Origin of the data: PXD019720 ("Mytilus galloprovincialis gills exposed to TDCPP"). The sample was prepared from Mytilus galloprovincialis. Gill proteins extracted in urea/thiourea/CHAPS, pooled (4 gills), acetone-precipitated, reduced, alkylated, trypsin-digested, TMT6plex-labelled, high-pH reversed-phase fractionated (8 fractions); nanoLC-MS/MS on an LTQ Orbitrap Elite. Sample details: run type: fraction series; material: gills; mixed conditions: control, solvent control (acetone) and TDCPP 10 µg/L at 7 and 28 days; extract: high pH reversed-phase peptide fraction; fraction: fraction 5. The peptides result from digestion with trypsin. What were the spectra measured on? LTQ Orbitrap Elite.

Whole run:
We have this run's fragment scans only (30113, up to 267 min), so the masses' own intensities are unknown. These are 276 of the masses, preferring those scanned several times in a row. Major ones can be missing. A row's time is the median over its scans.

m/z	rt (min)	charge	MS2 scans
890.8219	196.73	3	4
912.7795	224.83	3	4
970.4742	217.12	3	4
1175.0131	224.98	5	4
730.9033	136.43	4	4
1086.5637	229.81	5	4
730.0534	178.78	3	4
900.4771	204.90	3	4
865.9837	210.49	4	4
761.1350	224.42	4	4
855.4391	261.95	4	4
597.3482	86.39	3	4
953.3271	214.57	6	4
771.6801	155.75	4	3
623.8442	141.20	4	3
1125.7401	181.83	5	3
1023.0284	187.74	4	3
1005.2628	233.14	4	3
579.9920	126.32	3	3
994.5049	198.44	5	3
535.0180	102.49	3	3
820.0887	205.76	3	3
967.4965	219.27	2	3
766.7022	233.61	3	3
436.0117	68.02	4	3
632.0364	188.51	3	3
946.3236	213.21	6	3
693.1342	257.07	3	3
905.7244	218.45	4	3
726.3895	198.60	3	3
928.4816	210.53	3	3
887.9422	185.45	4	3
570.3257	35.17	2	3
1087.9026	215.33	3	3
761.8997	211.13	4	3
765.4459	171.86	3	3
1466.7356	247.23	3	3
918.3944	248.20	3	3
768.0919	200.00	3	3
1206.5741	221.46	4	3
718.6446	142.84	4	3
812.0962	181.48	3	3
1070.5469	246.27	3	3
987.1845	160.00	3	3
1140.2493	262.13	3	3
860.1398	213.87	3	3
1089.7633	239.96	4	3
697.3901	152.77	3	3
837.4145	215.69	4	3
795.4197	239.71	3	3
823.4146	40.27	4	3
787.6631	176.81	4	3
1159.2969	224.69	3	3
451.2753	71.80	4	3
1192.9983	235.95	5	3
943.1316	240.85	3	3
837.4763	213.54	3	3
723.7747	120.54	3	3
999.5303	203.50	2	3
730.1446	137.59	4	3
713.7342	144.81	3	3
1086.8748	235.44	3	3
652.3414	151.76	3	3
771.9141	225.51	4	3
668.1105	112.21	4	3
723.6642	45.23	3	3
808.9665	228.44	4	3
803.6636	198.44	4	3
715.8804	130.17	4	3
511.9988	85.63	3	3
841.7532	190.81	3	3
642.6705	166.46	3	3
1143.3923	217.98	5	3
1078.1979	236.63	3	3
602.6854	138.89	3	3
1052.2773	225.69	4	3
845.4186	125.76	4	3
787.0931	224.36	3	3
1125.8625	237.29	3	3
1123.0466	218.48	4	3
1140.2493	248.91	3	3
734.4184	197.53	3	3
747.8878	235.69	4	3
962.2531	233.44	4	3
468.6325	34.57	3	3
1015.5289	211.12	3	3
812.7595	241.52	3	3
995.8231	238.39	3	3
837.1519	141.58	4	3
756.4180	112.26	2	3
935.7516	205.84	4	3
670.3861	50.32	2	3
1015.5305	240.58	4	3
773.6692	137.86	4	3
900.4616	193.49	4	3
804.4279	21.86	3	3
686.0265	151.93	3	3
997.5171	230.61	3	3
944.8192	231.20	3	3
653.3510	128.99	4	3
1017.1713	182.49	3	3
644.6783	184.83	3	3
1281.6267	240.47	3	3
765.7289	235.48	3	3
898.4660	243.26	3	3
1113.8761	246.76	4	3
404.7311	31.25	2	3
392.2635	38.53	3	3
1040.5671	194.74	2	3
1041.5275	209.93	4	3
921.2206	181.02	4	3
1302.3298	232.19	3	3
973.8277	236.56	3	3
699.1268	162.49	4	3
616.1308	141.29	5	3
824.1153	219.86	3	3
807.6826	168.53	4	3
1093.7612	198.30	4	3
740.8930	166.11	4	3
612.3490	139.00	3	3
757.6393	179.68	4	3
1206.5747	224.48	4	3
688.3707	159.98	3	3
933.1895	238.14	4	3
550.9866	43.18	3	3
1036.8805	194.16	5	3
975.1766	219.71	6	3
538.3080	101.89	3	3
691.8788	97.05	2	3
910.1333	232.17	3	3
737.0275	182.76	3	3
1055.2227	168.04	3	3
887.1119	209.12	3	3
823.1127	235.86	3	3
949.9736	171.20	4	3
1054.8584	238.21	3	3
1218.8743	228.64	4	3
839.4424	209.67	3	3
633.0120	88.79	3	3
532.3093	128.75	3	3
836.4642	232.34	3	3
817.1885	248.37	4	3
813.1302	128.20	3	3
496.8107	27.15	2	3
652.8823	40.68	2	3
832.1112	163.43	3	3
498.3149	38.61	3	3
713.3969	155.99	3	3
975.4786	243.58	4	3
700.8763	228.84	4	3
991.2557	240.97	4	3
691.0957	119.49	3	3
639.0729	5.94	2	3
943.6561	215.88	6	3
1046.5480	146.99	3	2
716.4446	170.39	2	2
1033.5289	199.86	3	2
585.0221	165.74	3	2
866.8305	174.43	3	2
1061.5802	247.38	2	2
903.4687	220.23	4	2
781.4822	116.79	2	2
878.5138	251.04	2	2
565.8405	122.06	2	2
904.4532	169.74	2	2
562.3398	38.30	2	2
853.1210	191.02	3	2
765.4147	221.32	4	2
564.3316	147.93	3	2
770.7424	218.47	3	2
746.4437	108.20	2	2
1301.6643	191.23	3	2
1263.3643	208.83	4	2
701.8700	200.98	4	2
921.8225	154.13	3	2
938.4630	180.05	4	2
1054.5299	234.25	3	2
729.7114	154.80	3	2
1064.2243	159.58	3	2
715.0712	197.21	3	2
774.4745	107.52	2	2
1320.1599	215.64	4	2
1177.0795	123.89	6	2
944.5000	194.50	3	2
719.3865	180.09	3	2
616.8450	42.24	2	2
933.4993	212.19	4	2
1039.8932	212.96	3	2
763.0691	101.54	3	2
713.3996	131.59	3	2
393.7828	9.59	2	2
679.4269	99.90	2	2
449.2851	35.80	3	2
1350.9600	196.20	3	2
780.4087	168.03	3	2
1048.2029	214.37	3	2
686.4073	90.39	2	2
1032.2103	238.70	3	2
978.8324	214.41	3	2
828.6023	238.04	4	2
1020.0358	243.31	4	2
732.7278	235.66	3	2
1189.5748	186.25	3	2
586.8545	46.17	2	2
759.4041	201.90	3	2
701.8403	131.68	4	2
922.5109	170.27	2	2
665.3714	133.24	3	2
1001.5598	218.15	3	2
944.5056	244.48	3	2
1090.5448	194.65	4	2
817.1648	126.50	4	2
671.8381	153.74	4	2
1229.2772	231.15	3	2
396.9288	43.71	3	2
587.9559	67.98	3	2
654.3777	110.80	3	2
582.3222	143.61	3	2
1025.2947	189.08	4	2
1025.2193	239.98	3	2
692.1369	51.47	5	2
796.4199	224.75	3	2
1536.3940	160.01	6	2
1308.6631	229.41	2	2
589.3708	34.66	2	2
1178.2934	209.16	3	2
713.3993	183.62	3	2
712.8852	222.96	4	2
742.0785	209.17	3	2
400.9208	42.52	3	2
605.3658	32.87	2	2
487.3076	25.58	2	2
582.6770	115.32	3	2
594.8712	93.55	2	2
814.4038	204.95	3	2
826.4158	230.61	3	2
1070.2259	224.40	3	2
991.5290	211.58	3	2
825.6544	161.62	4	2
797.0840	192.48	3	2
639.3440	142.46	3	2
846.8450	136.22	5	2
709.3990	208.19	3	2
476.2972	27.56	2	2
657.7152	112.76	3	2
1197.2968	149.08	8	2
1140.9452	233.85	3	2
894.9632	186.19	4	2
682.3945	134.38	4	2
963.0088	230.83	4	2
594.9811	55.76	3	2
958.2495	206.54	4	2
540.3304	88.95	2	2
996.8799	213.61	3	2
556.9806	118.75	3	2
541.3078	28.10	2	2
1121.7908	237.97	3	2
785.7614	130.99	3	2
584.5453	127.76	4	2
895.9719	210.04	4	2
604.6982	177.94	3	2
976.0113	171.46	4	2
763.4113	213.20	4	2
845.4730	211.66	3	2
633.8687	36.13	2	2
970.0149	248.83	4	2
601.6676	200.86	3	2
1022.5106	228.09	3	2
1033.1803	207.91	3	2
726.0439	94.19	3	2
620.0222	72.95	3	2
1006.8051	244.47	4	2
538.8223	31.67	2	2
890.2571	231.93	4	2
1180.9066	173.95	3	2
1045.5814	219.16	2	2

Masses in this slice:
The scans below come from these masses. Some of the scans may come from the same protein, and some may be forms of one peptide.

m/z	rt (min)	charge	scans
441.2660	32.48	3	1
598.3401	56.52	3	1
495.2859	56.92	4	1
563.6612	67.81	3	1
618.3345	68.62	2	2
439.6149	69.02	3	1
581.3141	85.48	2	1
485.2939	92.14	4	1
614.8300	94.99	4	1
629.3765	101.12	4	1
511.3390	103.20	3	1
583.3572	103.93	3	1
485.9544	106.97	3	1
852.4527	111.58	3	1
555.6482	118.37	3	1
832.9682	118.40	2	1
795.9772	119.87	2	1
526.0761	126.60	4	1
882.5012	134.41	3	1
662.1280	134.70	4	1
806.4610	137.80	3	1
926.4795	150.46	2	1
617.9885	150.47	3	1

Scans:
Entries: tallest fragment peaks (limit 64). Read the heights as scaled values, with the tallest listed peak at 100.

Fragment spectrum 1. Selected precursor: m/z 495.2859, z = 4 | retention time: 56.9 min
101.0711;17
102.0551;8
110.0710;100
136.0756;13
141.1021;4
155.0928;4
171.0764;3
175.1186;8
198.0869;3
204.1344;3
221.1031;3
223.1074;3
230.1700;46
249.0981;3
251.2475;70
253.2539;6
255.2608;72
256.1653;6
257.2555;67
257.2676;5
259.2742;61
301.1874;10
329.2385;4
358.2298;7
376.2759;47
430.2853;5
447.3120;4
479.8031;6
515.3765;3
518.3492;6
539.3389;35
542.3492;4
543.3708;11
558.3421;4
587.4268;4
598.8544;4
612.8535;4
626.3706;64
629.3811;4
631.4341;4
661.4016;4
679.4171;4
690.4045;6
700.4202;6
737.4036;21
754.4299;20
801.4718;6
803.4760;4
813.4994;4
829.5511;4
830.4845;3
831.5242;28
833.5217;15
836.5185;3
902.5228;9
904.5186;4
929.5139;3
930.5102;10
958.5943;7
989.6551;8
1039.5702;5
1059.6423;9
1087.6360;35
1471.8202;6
Fragment annotation: {"376.2759": "y1", "539.3389": "y2", "626.3706": "y3", "754.4299": "y4", "587.4268": "b1", "829.5511": "b3", "958.5943": "b4", "479.8031": "b4^2", "1087.6360": "b5", "612.8535": "b6^2", "737.4036": "y4-NH3", "1059.6423": "a5", "101.0711": "imm(Q)", "102.0551": "imm(E)", "110.0710": "imm(H)", "136.0756": "imm(Y)", "230.1700": "cleaved tag"}
Peptide: (tmt)-K(tmt)LEEEHQSYK(tmt) (confidence 99%)

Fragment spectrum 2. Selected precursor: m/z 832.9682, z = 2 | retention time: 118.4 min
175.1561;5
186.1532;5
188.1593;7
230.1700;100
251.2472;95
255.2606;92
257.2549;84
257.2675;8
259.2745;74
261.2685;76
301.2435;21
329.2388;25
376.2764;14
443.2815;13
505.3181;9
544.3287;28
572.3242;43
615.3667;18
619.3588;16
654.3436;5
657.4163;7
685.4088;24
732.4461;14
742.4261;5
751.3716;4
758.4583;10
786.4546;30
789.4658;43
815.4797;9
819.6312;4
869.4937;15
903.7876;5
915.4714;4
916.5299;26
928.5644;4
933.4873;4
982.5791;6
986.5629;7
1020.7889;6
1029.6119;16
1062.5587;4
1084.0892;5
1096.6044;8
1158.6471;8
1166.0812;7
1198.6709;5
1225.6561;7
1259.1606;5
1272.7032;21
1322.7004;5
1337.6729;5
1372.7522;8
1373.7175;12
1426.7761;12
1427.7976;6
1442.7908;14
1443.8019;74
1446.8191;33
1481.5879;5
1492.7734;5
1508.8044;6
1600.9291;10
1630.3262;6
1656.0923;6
Fragment annotation: {"376.2764": "y1", "505.3181": "y2", "619.3588": "y3", "732.4461": "y4", "329.2388": "b1", "443.2815": "b2", "572.3242": "b3", "685.4088": "b4", "786.4546": "b5", "933.4873": "b6", "815.4797": "y5-CH4SO", "916.5299": "y6-CH4SO", "1029.6119": "y7-CH4SO", "1272.7032": "y9-CH4SO", "869.4937": "b6-CH4SO", "982.5791": "b7-CH4SO", "1225.6561": "b9-CH4SO", "301.2435": "a1", "544.3287": "a3", "657.4163": "a4", "758.4583": "a5", "230.1700": "cleaved tag"}
Peptide: (tmt)-VNELTM(ox)LNEK(tmt) (confidence 99%)

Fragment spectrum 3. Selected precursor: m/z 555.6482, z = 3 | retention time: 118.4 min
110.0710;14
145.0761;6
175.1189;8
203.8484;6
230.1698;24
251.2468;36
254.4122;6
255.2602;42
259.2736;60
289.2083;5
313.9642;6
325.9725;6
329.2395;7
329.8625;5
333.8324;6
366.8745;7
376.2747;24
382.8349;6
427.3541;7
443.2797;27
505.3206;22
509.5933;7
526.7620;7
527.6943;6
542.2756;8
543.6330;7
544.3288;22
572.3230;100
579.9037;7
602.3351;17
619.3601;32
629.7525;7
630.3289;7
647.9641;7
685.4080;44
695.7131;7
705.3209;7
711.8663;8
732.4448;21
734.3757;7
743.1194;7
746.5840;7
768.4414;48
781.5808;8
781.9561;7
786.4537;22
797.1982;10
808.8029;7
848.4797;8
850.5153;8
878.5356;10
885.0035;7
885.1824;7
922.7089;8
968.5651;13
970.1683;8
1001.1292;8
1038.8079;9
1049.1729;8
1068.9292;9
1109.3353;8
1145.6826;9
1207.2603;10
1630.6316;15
The same neutral mass as scan 2, at another charge and at about the same time. The peaks in common include that scan's b2, b3, b4, b5, y1, y2, y3 and y4.
Fragment annotation: {"376.2747": "y1", "505.3206": "y2", "619.3601": "y3", "732.4448": "y4", "329.2395": "b1", "443.2797": "b2", "572.3230": "b3", "685.4080": "b4", "786.4537": "b5", "602.3351": "y3-NH3", "768.4414": "b5-H2O", "544.3288": "a3", "230.1698": "cleaved tag"}
Peptide: (tmt)-VNELTM(ox)LNEK(tmt) (confidence 99%)

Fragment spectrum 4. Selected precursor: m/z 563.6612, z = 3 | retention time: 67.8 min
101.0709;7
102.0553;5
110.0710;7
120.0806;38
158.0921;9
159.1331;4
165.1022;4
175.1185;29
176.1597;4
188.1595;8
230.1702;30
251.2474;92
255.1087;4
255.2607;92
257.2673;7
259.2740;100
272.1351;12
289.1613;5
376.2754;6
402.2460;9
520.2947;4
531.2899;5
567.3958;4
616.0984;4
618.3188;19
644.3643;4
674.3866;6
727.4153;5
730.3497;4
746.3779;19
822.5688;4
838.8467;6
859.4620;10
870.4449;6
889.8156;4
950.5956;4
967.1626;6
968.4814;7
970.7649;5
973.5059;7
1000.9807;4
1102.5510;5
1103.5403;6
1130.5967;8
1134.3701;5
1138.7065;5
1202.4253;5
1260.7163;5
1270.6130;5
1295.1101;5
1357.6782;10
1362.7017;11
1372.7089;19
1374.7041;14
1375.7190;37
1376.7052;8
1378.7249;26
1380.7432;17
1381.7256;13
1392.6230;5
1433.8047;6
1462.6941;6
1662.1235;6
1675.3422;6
Fragment annotation: {"175.1185": "y1", "289.1613": "y2", "402.2460": "y3", "531.2899": "y4", "618.3188": "y5", "746.3779": "y6", "859.4620": "y7", "973.5059": "y8", "1102.5510": "y9", "644.3643": "b7^2", "158.0921": "y1-NH3", "272.1351": "y2-NH3", "101.0709": "imm(Q)", "102.0553": "imm(E)", "230.1702": "cleaved tag"}
Peptide: (tmt)-K(tmt)ENLQSEINR (confidence 99%)

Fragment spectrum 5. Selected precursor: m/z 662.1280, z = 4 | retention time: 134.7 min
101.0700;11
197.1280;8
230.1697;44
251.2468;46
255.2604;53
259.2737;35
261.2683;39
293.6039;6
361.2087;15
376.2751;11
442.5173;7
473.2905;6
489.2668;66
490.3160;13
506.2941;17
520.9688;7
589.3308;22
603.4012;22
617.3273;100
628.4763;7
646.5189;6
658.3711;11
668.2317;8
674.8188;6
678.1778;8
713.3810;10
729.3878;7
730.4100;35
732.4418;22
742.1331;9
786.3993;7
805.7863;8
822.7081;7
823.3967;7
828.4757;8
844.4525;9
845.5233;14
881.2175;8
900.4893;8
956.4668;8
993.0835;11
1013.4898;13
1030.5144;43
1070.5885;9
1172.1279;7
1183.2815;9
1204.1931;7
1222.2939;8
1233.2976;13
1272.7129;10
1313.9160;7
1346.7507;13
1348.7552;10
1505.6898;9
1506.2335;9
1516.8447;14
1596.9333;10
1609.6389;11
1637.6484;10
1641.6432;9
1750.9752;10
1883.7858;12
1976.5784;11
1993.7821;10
Fragment annotation: {"376.2751": "y1", "490.3160": "y2", "603.4012": "y3", "732.4418": "y4", "845.5233": "y5", "361.2087": "b1", "489.2668": "b2", "617.3273": "b3", "730.4100": "b4", "844.4525": "b5", "1030.5144": "b7", "473.2905": "y2-NH3", "1070.5885": "y15-NH3^2", "713.3810": "b4-NH3", "956.4668": "b6-NH3", "1013.4898": "b7-NH3", "589.3308": "a3", "658.3711": "internal GQDK(tmt)", "101.0700": "imm(Q)", "230.1697": "cleaved tag"}
Peptide: (tmt)-MQQLNEGLGQDK(tmt)IELNK(tmt) (confidence 99%)

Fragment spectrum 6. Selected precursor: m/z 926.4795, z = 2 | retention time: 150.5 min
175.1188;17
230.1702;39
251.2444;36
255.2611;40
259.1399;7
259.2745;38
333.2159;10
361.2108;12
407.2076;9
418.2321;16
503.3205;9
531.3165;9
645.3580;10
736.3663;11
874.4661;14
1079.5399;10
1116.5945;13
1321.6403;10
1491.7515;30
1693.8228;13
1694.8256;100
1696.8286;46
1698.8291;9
Fragment annotation: {"175.1188": "y1", "407.2076": "y3", "736.3663": "y6", "1079.5399": "y9", "1321.6403": "y11", "1491.7515": "y13", "361.2108": "b1", "418.2321": "b2", "531.3165": "b3", "645.3580": "b4", "874.4661": "b6", "1116.5945": "b8", "259.1399": "y2-NH3", "333.2159": "a1", "503.3205": "a3", "230.1702": "cleaved tag"}
Peptide: (tmt)-MGLNQTLELSEMTR (confidence 99%)

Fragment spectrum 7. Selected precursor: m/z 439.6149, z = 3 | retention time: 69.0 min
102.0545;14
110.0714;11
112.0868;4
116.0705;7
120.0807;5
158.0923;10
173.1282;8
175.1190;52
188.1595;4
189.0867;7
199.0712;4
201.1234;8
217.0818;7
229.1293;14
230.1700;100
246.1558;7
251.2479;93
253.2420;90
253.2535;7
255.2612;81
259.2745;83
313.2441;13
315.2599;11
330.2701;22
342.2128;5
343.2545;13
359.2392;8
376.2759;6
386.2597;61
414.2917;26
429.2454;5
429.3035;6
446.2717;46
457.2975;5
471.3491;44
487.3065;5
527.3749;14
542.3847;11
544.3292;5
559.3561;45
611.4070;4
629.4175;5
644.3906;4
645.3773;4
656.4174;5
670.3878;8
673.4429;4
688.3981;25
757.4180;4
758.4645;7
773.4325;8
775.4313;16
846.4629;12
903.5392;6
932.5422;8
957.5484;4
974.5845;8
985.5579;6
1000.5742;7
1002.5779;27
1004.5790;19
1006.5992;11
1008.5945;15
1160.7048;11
Fragment annotation: {"175.1190": "y1", "903.5392": "y5", "974.5845": "y6", "343.2545": "b1", "414.2917": "b2", "527.3749": "b3", "656.4174": "b4", "158.0923": "y1-NH3", "644.3906": "y3-NH3", "773.4325": "y4-NH3", "957.5484": "y6-NH3", "315.2599": "a1", "102.0545": "imm(E)", "112.0868": "imm(R-NH3)", "230.1700": "cleaved tag"}
Peptide: (tmt)-IAIEK(tmt)ER (confidence 70%); anything else (confidence 30%)

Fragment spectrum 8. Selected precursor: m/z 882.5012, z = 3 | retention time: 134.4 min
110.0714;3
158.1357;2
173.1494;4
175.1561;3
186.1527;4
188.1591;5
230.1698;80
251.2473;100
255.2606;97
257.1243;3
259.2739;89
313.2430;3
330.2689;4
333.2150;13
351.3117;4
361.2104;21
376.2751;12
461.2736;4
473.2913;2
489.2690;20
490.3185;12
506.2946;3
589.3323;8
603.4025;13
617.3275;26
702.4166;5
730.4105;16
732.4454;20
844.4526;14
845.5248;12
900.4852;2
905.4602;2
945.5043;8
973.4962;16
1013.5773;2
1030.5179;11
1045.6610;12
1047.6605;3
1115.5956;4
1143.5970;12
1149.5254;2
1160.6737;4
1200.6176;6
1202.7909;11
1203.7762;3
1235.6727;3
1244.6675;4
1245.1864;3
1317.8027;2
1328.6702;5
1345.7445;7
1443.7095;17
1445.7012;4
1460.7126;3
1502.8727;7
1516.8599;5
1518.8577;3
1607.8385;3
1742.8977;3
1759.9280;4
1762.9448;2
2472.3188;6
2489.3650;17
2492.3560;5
Same neutral mass as scan 5, in a different charge state and at about the same time. The peaks in common include scan 5's b4, b5, b7, y1, y2, y3, y4 and y5.
Fragment annotation: {"376.2751": "y1", "490.3185": "y2", "603.4025": "y3", "732.4454": "y4", "845.5248": "y5", "1202.7909": "y6", "1317.8027": "y7", "361.2104": "b1", "489.2690": "b2", "617.3275": "b3", "730.4105": "b4", "844.4526": "b5", "973.4962": "b6", "1030.5179": "b7", "1143.5970": "b8", "1200.6176": "b9", "1328.6702": "b10", "1443.7095": "b11", "473.2913": "y2-NH3", "333.2150": "a1", "461.2736": "a2", "589.3323": "a3", "702.4166": "a4", "945.5043": "a6", "230.1698": "cleaved tag"}
Peptide: (tmt)-MQQLNEGLGQDK(tmt)IELNK(tmt) (confidence 99%)

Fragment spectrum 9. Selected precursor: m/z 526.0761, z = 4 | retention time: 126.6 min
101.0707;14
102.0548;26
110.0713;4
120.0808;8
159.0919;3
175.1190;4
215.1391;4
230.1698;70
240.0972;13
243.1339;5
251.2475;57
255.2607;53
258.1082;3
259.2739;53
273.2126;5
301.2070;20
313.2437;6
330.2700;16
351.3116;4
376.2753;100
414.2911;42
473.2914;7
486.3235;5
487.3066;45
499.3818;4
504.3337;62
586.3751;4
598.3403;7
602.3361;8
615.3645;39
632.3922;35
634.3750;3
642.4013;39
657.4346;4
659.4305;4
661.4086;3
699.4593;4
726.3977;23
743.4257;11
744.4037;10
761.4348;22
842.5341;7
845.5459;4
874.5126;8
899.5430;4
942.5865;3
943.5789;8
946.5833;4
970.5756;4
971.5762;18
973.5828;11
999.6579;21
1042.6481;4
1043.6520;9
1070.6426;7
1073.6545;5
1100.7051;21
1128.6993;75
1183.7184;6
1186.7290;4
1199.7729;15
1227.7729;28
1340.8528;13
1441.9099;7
Fragment annotation: {"376.2753": "y1", "504.3337": "y2", "632.3922": "y3", "761.4348": "y4", "874.5126": "y5", "973.5828": "y6", "301.2070": "b1", "414.2911": "b2", "642.4013": "b4", "999.6579": "b5", "1128.6993": "b6", "1227.7729": "b7", "1340.8528": "b8", "486.3235": "y2-H2O", "615.3645": "y3-NH3", "743.4257": "y4-H2O", "744.4037": "y4-NH3", "273.2126": "a1", "499.3818": "a3", "1100.7051": "a6", "1199.7729": "a7", "215.1391": "internal LE-CO", "240.0972": "internal EQ-H2O", "243.1339": "internal LE", "258.1082": "internal EQ", "473.2914": "internal DK(tmt)", "487.3066": "internal K(tmt)E", "586.3751": "internal LDK(tmt)", "602.3361": "internal DK(tmt)E", "699.4593": "internal LLDK(tmt)", "101.0707": "imm(Q)", "102.0548": "imm(E)", "230.1698": "cleaved tag"}
Peptide: (tmt)-ALLDK(tmt)EVLEQQK(tmt) (confidence 99%)

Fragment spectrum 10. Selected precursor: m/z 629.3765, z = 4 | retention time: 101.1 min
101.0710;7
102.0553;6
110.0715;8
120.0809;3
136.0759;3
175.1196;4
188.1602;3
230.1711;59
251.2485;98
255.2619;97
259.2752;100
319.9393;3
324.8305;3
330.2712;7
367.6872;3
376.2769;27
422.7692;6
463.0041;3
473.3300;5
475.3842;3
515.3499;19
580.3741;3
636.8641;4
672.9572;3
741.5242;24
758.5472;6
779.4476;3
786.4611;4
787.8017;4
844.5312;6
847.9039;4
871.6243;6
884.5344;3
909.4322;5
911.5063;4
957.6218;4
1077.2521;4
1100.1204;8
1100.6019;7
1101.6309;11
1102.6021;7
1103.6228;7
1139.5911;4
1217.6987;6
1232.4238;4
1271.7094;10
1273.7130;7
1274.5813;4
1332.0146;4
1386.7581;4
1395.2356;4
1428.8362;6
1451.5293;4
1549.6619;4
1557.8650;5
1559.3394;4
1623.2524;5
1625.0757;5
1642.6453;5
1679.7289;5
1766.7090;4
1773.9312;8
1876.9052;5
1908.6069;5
Fragment annotation: {"376.2769": "y1", "758.5472": "y4", "871.6243": "y5", "1428.8362": "y10", "1557.8650": "y11", "779.4476": "y11^2", "844.5312": "b3", "422.7692": "b3^2", "957.6218": "b4", "636.8641": "b7^2", "1386.7581": "b8", "515.3499": "y2-NH3", "741.5242": "y4-NH3", "101.0710": "imm(Q)", "102.0553": "imm(E)", "230.1711": "cleaved tag"}
Peptide: (tmt)-K(tmt)EQLEGENQELIIRK(tmt) (confidence 99%)

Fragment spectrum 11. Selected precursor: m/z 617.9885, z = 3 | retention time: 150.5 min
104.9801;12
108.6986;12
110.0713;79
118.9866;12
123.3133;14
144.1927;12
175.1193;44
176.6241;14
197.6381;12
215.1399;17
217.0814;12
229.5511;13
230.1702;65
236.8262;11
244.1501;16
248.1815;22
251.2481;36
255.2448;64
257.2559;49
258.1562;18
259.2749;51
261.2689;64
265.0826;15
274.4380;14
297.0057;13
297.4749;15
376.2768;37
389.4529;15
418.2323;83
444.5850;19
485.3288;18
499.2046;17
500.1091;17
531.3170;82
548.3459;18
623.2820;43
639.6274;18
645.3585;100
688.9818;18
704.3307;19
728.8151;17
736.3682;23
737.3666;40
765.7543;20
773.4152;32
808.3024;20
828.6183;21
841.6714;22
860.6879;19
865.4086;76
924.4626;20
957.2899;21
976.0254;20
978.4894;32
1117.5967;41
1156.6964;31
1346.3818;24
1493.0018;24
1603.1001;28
The same neutral mass as scan 6, at another charge and at about the same time. Shared peaks include scan 6's b2, b3, b4, y1 and y6.
Fragment annotation: {"175.1193": "y1", "623.2820": "y5", "736.3682": "y6", "865.4086": "y7", "978.4894": "y8", "418.2323": "b2", "531.3170": "b3", "645.3585": "b4", "773.4152": "b5", "258.1562": "y2-H2O", "737.3666": "y13-H2O^2", "230.1702": "cleaved tag"}
Peptide: (tmt)-MGLNQTLELSEMTR (confidence 99%)

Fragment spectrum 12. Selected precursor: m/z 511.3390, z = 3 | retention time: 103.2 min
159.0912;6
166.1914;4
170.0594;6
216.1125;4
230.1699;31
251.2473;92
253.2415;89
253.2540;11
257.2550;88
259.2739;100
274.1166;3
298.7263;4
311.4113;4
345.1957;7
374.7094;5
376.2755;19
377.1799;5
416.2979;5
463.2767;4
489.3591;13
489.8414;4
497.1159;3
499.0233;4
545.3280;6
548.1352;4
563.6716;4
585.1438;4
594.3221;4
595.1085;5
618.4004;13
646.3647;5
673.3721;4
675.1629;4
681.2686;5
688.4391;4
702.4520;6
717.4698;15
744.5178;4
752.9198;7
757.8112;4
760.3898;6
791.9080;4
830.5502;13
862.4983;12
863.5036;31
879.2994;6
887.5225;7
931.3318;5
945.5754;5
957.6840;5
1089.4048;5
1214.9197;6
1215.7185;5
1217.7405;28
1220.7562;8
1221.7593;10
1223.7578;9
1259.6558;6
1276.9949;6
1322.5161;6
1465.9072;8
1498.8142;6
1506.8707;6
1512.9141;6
Fragment annotation: {"376.2755": "y1", "489.3591": "y2", "618.4004": "y3", "717.4698": "y4", "830.5502": "y5", "945.5754": "y6", "702.4520": "b2", "230.1699": "cleaved tag"}
Peptide: (tmt)-K(tmt)DIVELK(tmt) (confidence 90%)

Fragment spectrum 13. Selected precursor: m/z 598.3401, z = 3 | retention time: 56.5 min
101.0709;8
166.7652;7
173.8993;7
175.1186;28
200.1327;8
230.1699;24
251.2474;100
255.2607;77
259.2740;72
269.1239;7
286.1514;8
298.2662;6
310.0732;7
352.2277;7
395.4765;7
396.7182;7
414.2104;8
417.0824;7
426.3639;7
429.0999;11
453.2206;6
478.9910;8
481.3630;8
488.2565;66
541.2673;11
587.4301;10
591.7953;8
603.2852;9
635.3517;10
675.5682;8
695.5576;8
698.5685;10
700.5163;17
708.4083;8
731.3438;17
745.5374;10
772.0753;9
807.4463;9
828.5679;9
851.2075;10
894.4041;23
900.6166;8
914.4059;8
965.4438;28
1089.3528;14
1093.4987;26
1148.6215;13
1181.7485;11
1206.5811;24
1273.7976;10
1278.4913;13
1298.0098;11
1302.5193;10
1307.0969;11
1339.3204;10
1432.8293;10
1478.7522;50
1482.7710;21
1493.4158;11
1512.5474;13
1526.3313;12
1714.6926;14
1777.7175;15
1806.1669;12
Fragment annotation: {"175.1186": "y1", "488.2565": "y4", "603.2852": "y5", "731.3438": "y6", "894.4041": "y7", "965.4438": "y8", "1093.4987": "y9", "1206.5811": "y10", "587.4301": "b1", "700.5163": "b2", "828.5679": "b3", "286.1514": "y2-NH3", "414.2104": "y3-NH3", "101.0709": "imm(Q)", "230.1699": "cleaved tag"}
Peptide: (tmt)-K(tmt)LQAYQDGQQR (confidence 99%)

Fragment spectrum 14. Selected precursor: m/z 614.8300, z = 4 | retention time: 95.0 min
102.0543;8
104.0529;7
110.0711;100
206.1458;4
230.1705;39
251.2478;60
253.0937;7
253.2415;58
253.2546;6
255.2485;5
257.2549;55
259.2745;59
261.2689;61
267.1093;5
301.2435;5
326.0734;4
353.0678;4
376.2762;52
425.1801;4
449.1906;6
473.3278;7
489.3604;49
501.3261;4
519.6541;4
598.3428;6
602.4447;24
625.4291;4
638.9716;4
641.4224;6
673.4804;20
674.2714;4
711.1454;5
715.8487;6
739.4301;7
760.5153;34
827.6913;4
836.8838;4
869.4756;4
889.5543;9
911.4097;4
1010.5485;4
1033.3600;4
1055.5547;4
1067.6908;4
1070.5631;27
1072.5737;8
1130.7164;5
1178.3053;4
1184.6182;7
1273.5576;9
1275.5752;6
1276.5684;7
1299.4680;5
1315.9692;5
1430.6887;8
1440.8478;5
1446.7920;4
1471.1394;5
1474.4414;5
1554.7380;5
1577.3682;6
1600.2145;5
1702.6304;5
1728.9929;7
Fragment annotation: {"376.2762": "y1", "489.3604": "y2", "602.4447": "y3", "673.4804": "y4", "760.5153": "y5", "889.5543": "y6", "1184.6182": "b8", "1430.6887": "b10", "715.8487": "b10^2", "739.4301": "b4-NH3", "425.1801": "internal HESA", "102.0543": "imm(E)", "104.0529": "imm(M)", "110.0711": "imm(H)", "230.1705": "cleaved tag"}
Peptide: (tmt)-LRQEAENNMDHESALIK(tmt) (confidence 99%)

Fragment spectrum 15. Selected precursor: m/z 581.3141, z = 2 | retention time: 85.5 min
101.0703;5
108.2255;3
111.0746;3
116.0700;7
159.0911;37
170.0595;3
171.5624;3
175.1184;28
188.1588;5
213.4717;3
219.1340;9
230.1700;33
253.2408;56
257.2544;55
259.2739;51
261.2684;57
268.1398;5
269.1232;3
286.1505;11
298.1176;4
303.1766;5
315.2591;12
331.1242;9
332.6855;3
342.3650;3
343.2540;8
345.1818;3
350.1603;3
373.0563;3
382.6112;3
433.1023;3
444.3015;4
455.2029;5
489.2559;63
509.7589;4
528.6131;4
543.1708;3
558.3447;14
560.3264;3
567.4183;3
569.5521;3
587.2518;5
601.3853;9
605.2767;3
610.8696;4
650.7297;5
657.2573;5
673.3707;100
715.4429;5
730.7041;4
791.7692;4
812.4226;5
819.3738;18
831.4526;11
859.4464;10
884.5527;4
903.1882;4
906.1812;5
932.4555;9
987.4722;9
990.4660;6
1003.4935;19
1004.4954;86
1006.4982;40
Fragment annotation: {"175.1184": "y1", "303.1766": "y2", "489.2559": "y3", "819.3738": "y6", "343.2540": "b1", "444.3015": "b2", "558.3447": "b3", "673.3707": "b4", "859.4464": "b5", "286.1505": "y2-NH3", "587.2518": "y4-NH3", "315.2591": "a1", "831.4526": "a5", "331.1242": "internal TND", "101.0703": "imm(Q)", "159.0911": "imm(W)", "230.1700": "cleaved tag"}
Peptide: (tmt)-LTNDWQR (confidence 95%)

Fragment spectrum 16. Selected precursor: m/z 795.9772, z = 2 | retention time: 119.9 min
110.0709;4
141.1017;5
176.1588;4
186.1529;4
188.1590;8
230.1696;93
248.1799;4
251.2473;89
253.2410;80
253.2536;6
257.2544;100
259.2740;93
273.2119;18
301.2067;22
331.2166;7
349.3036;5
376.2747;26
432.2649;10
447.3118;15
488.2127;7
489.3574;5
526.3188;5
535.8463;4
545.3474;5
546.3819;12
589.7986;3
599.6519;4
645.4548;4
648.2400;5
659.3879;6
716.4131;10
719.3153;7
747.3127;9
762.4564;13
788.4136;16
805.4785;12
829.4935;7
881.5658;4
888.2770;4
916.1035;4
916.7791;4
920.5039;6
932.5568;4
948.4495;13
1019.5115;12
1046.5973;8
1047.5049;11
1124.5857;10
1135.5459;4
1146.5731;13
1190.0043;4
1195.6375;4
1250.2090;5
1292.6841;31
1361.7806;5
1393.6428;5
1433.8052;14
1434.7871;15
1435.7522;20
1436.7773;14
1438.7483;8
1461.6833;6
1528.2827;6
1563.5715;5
Fragment annotation: {"376.2747": "y1", "489.3574": "y2", "762.4564": "y5", "932.5568": "y7", "1046.5973": "y8", "331.2166": "b1", "432.2649": "b2", "545.3474": "b3", "659.3879": "b4", "716.4131": "b5", "829.4935": "b6", "230.1696": "cleaved tag"}
Peptide: (tmt)-TTINGLGSELK(tmt) (confidence 90%)
Further peaks fit a co-eluting peptide: (tmt)-APAGFDC(cam)VVAK(tmt) (2+, m/z 796.95): y2 447.3118, b4 526.3188, y3 546.3819, b6 788.4136, y5 805.4785, y6 920.5039, b8 1047.5049, y8 1124.5857, b9 1146.5731, y9 1195.6375, y10 1292.6841

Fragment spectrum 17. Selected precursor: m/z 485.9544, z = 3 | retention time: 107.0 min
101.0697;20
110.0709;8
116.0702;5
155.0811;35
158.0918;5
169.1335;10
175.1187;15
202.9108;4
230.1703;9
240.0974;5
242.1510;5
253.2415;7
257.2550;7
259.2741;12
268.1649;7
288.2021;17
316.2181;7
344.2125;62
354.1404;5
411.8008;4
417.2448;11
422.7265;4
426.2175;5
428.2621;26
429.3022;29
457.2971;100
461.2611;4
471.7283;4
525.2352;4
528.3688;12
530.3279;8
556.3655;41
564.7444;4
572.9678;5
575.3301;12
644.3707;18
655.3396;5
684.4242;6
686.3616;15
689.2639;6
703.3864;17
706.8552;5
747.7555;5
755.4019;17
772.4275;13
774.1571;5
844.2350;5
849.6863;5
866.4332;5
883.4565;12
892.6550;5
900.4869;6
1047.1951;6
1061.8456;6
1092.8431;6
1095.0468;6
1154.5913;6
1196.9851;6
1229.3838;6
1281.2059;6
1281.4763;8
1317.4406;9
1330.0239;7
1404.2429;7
Fragment annotation: {"175.1187": "y1", "288.2021": "y2", "417.2448": "y3", "530.3279": "y4", "644.3707": "y5", "772.4275": "y6", "900.4869": "y7", "344.2125": "b1", "457.2971": "b2", "556.3655": "b3", "684.4242": "b4", "158.0918": "y1-NH3", "755.4019": "y6-NH3", "883.4565": "y7-NH3", "316.2181": "a1", "429.3022": "a2", "528.3688": "a3", "101.0697": "imm(Q)", "230.1703": "cleaved tag"}
Peptide: (tmt)-NLVQQNIELR (confidence 99%)

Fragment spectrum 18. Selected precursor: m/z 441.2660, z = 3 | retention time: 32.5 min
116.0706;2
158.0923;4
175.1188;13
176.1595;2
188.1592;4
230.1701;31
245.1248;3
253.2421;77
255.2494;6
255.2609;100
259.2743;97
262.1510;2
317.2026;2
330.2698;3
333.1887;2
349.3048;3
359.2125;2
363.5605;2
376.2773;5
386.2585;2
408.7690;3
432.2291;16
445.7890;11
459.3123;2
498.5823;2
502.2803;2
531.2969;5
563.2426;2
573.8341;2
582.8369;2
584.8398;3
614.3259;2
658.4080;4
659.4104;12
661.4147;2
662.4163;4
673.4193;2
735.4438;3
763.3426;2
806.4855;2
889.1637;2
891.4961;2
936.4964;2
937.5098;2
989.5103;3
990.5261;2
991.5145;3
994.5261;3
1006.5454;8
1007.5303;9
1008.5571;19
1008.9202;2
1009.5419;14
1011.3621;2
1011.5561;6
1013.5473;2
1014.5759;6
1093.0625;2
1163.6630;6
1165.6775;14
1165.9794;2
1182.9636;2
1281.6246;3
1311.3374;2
Fragment annotation: {"175.1188": "y1", "262.1510": "y2", "333.1887": "y3", "445.7890": "y6^2", "317.2026": "b1", "432.2291": "b2", "531.2969": "b3", "158.0923": "y1-NH3", "245.1248": "y2-NH3", "673.4193": "y4-NH3", "230.1701": "cleaved tag"}
Peptide: (tmt)-SDVTK(tmt)ASR (confidence 90%)

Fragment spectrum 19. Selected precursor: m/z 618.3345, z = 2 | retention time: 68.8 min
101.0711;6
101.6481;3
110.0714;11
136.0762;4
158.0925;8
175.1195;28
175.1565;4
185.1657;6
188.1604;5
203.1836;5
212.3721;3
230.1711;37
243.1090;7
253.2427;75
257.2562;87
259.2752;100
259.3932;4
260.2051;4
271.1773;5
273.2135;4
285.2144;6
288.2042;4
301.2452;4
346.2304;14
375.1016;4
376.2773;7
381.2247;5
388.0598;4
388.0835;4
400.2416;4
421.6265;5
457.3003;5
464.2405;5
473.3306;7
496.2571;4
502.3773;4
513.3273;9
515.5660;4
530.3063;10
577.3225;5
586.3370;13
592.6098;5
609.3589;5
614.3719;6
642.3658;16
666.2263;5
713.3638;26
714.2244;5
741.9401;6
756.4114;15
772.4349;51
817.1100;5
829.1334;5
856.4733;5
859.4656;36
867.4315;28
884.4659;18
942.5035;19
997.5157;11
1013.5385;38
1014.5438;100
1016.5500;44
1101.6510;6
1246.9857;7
Fragment annotation: {"175.1195": "y1", "288.2042": "y2", "530.3063": "y4", "772.4349": "y6", "859.4656": "y7", "464.2405": "b2", "577.3225": "b3", "158.0925": "y1-NH3", "271.1773": "y2-NH3", "400.2416": "b2-CH4SO", "513.3273": "b3-CH4SO", "642.3658": "b4-CH4SO", "756.4114": "b5-CH4SO", "884.4659": "b6-CH4SO", "586.3370": "parent-CH4SO^2", "101.0711": "imm(Q)", "230.1711": "cleaved tag"}
Peptide: (tmt)-M(ox)SLENQLR (confidence 80%); anything else (confidence 20%)

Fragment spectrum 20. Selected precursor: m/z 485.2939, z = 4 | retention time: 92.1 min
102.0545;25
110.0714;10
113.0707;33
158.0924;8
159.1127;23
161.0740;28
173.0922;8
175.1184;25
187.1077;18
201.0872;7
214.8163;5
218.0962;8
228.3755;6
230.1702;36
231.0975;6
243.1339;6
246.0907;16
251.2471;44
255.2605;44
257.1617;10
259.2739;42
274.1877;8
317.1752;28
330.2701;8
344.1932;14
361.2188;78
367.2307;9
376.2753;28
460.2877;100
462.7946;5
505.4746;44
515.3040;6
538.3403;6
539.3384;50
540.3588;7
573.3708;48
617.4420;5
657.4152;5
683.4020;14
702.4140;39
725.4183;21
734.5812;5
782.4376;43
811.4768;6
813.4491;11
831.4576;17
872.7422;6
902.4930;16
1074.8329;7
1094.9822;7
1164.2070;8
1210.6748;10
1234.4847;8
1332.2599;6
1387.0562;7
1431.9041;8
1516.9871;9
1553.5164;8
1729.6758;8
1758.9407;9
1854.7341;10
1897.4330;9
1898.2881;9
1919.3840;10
Fragment annotation: {"175.1184": "y1", "274.1877": "y2", "361.2188": "y3", "460.2877": "y4", "573.3708": "y5", "702.4140": "y6", "831.4576": "y7", "902.4930": "y8", "367.2307": "b1", "683.4020": "b8^2", "158.0924": "y1-NH3", "257.1617": "y2-NH3", "344.1932": "y3-NH3", "813.4491": "y7-H2O", "102.0545": "imm(E)", "110.0714": "imm(H)", "230.1702": "cleaved tag"}
Peptide: (tmt)-HK(tmt)QALAEELVSVR (confidence 99%)

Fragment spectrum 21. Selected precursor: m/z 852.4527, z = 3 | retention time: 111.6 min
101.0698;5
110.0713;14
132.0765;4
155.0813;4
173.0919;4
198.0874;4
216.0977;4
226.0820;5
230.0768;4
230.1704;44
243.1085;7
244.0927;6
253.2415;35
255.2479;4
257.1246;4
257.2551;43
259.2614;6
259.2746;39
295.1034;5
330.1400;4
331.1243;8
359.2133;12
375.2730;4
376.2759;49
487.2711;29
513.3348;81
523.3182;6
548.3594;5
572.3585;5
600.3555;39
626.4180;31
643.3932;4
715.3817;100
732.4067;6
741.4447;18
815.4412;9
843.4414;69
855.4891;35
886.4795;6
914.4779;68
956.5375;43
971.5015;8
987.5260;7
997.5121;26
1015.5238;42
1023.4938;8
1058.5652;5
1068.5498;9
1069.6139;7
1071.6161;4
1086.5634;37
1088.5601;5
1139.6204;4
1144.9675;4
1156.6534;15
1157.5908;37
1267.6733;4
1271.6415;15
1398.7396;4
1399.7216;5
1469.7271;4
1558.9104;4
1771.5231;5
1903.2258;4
Fragment annotation: {"376.2759": "y1", "513.3348": "y2", "626.4180": "y3", "741.4447": "y4", "855.4891": "y5", "956.5375": "y6", "1069.6139": "y7", "1156.6534": "y8", "359.2133": "b1", "487.2711": "b2", "600.3555": "b3", "715.3817": "b4", "843.4414": "b5", "914.4779": "b6", "1015.5238": "b7", "1086.5634": "b8", "1157.5908": "b9", "1271.6415": "b10", "1139.6204": "y8-NH3", "1267.6733": "y9-NH3", "997.5121": "b7-H2O", "1068.5498": "b8-H2O", "572.3585": "a3", "815.4412": "a5", "886.4795": "a6", "987.5260": "a7", "1058.5652": "a8", "155.0813": "internal AT-H2O", "173.0919": "internal AT", "198.0874": "internal QS-H2O", "216.0977": "internal QS", "230.0768": "internal ND", "243.1085": "internal NQ", "244.0927": "internal DQ", "257.1246": "internal AAN", "330.1400": "internal NQS", "331.1243": "internal TND", "101.0698": "imm(Q)", "110.0713": "imm(H)", "230.1704": "cleaved tag"}
Peptide: (tmt)-EQLDQATAANQSLTNDIHK(tmt) (confidence 99%)

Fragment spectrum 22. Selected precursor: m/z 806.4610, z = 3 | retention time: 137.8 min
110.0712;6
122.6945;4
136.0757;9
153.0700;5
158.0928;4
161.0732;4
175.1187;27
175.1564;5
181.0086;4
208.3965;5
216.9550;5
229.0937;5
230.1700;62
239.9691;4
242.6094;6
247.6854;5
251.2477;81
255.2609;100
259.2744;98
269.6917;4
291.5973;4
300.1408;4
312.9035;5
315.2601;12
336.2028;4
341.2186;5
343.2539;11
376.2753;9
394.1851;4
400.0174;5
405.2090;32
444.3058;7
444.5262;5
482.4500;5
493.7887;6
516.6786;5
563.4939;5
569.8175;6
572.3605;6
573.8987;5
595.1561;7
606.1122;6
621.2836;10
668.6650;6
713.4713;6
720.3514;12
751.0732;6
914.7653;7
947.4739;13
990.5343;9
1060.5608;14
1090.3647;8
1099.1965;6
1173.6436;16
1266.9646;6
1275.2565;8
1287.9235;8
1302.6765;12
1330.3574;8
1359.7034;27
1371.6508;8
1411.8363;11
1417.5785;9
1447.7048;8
Fragment annotation: {"175.1187": "y1", "405.2090": "y3", "621.2836": "y5", "720.3514": "y6", "947.4739": "y8", "1060.5608": "y9", "1173.6436": "y10", "1302.6765": "y11", "1359.7034": "y12", "343.2539": "b1", "444.3058": "b2", "572.3605": "b3", "158.0928": "y1-NH3", "315.2601": "a1", "341.2186": "internal IVQ", "230.1700": "cleaved tag"}
Peptide: (tmt)-LTQEK(tmt)GELIVQVTDTER (confidence 99%)

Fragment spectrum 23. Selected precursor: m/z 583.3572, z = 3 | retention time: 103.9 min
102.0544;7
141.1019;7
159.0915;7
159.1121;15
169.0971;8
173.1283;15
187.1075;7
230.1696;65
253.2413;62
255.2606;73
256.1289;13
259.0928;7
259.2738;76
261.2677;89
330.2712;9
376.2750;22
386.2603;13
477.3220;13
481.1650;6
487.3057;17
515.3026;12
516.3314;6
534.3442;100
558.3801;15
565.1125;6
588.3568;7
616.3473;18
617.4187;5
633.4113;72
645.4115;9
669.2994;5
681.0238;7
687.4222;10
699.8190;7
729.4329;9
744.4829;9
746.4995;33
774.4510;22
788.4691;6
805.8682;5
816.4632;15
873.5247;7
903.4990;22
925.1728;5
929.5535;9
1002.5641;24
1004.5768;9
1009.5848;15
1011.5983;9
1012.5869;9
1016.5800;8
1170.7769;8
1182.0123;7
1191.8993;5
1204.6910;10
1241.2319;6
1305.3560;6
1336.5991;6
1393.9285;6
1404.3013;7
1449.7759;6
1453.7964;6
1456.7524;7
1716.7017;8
Fragment annotation: {"376.2750": "y1", "477.3220": "y2", "534.3442": "y3", "633.4113": "y4", "746.4995": "y5", "1004.5768": "y7", "187.1075": "b2", "744.4829": "b5", "873.5247": "b6", "1002.5641": "b7", "516.3314": "y3-H2O", "169.0971": "b2-H2O", "256.1289": "b3-H2O", "159.1121": "a2", "558.3801": "internal SIK(tmt)", "616.3473": "internal K(tmt)EE", "645.4115": "internal SSIK(tmt)", "687.4222": "internal SIK(tmt)E", "729.4329": "internal IK(tmt)EE", "102.0544": "imm(E)", "230.1696": "cleaved tag"}
Peptide: VSSIK(tmt)EELVGTK(tmt) (confidence 99%)

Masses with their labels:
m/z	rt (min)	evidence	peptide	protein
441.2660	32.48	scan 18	(tmt)-SDVTK(tmt)ASR	Rootletin (A0A8B6DTX0)
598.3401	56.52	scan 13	(tmt)-K(tmt)LQAYQDGQQR	Rootletin (A0A8B6DTX0)
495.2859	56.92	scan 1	(tmt)-K(tmt)LEEEHQSYK(tmt)	Rootletin (A0A8B6DTX0)
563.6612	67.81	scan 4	(tmt)-K(tmt)ENLQSEINR	Rootletin (A0A8B6DTX0)
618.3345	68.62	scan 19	(tmt)-M(ox)SLENQLR (uncertain)	Rootletin (A0A8B6DTX0), if the peptide is right
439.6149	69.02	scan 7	(tmt)-IAIEK(tmt)ER (uncertain)	Rootletin (A0A8B6DTX0), if the peptide is right
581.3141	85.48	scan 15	(tmt)-LTNDWQR	Rootletin (A0A8B6DTX0)
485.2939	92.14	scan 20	(tmt)-HK(tmt)QALAEELVSVR	Rootletin (A0A8B6DTX0)
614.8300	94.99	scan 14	(tmt)-LRQEAENNMDHESALIK(tmt)	Rootletin (A0A8B6DTX0)
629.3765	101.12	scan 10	(tmt)-K(tmt)EQLEGENQELIIRK(tmt)	Rootletin (A0A8B6DTX0)
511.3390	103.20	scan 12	(tmt)-K(tmt)DIVELK(tmt)	Rootletin (A0A8B6DTX0)
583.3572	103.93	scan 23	VSSIK(tmt)EELVGTK(tmt)	Rootletin (A0A8B6DTX0)
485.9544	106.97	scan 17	(tmt)-NLVQQNIELR	Rootletin (A0A8B6DTX0)
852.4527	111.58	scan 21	(tmt)-EQLDQATAANQSLTNDIHK(tmt)	Rootletin (A0A8B6DTX0)
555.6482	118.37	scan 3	(tmt)-VNELTM(ox)LNEK(tmt)	Rootletin (A0A8B6DTX0)
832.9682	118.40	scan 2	(tmt)-VNELTM(ox)LNEK(tmt)	Rootletin (A0A8B6DTX0)
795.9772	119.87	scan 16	(tmt)-TTINGLGSELK(tmt)	Rootletin (A0A8B6DTX0)
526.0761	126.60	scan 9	(tmt)-ALLDK(tmt)EVLEQQK(tmt)	Rootletin (A0A8B6DTX0)
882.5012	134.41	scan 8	(tmt)-MQQLNEGLGQDK(tmt)IELNK(tmt)	Rootletin (A0A8B6DTX0)
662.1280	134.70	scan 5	(tmt)-MQQLNEGLGQDK(tmt)IELNK(tmt)	Rootletin (A0A8B6DTX0)
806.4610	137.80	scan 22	(tmt)-LTQEK(tmt)GELIVQVTDTER	Rootletin (A0A8B6DTX0)
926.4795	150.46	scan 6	(tmt)-MGLNQTLELSEMTR	Rootletin (A0A8B6DTX0)
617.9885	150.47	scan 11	(tmt)-MGLNQTLELSEMTR	Rootletin (A0A8B6DTX0)

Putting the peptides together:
- Scans 1, 2, 3, 4, 5, 6, 8, 9, 10, 11, 12, 13, 14, 15, 16, 17, 18, 20, 21, 22 and 23: 18 peptides of Rootletin (MGAL_10B030738, A0A8B6DTX0). These scans cover residues 160-169, 171-180, 182-192, 243-259, 279-304, 364-371, 434-443, 714-725, 731-742, 780-796, 841-854, 881-893, 913-929, 966-989, 1147-1157 and 1235-1241 of its 1630 residues. Scans 7 and 19 may belong here too.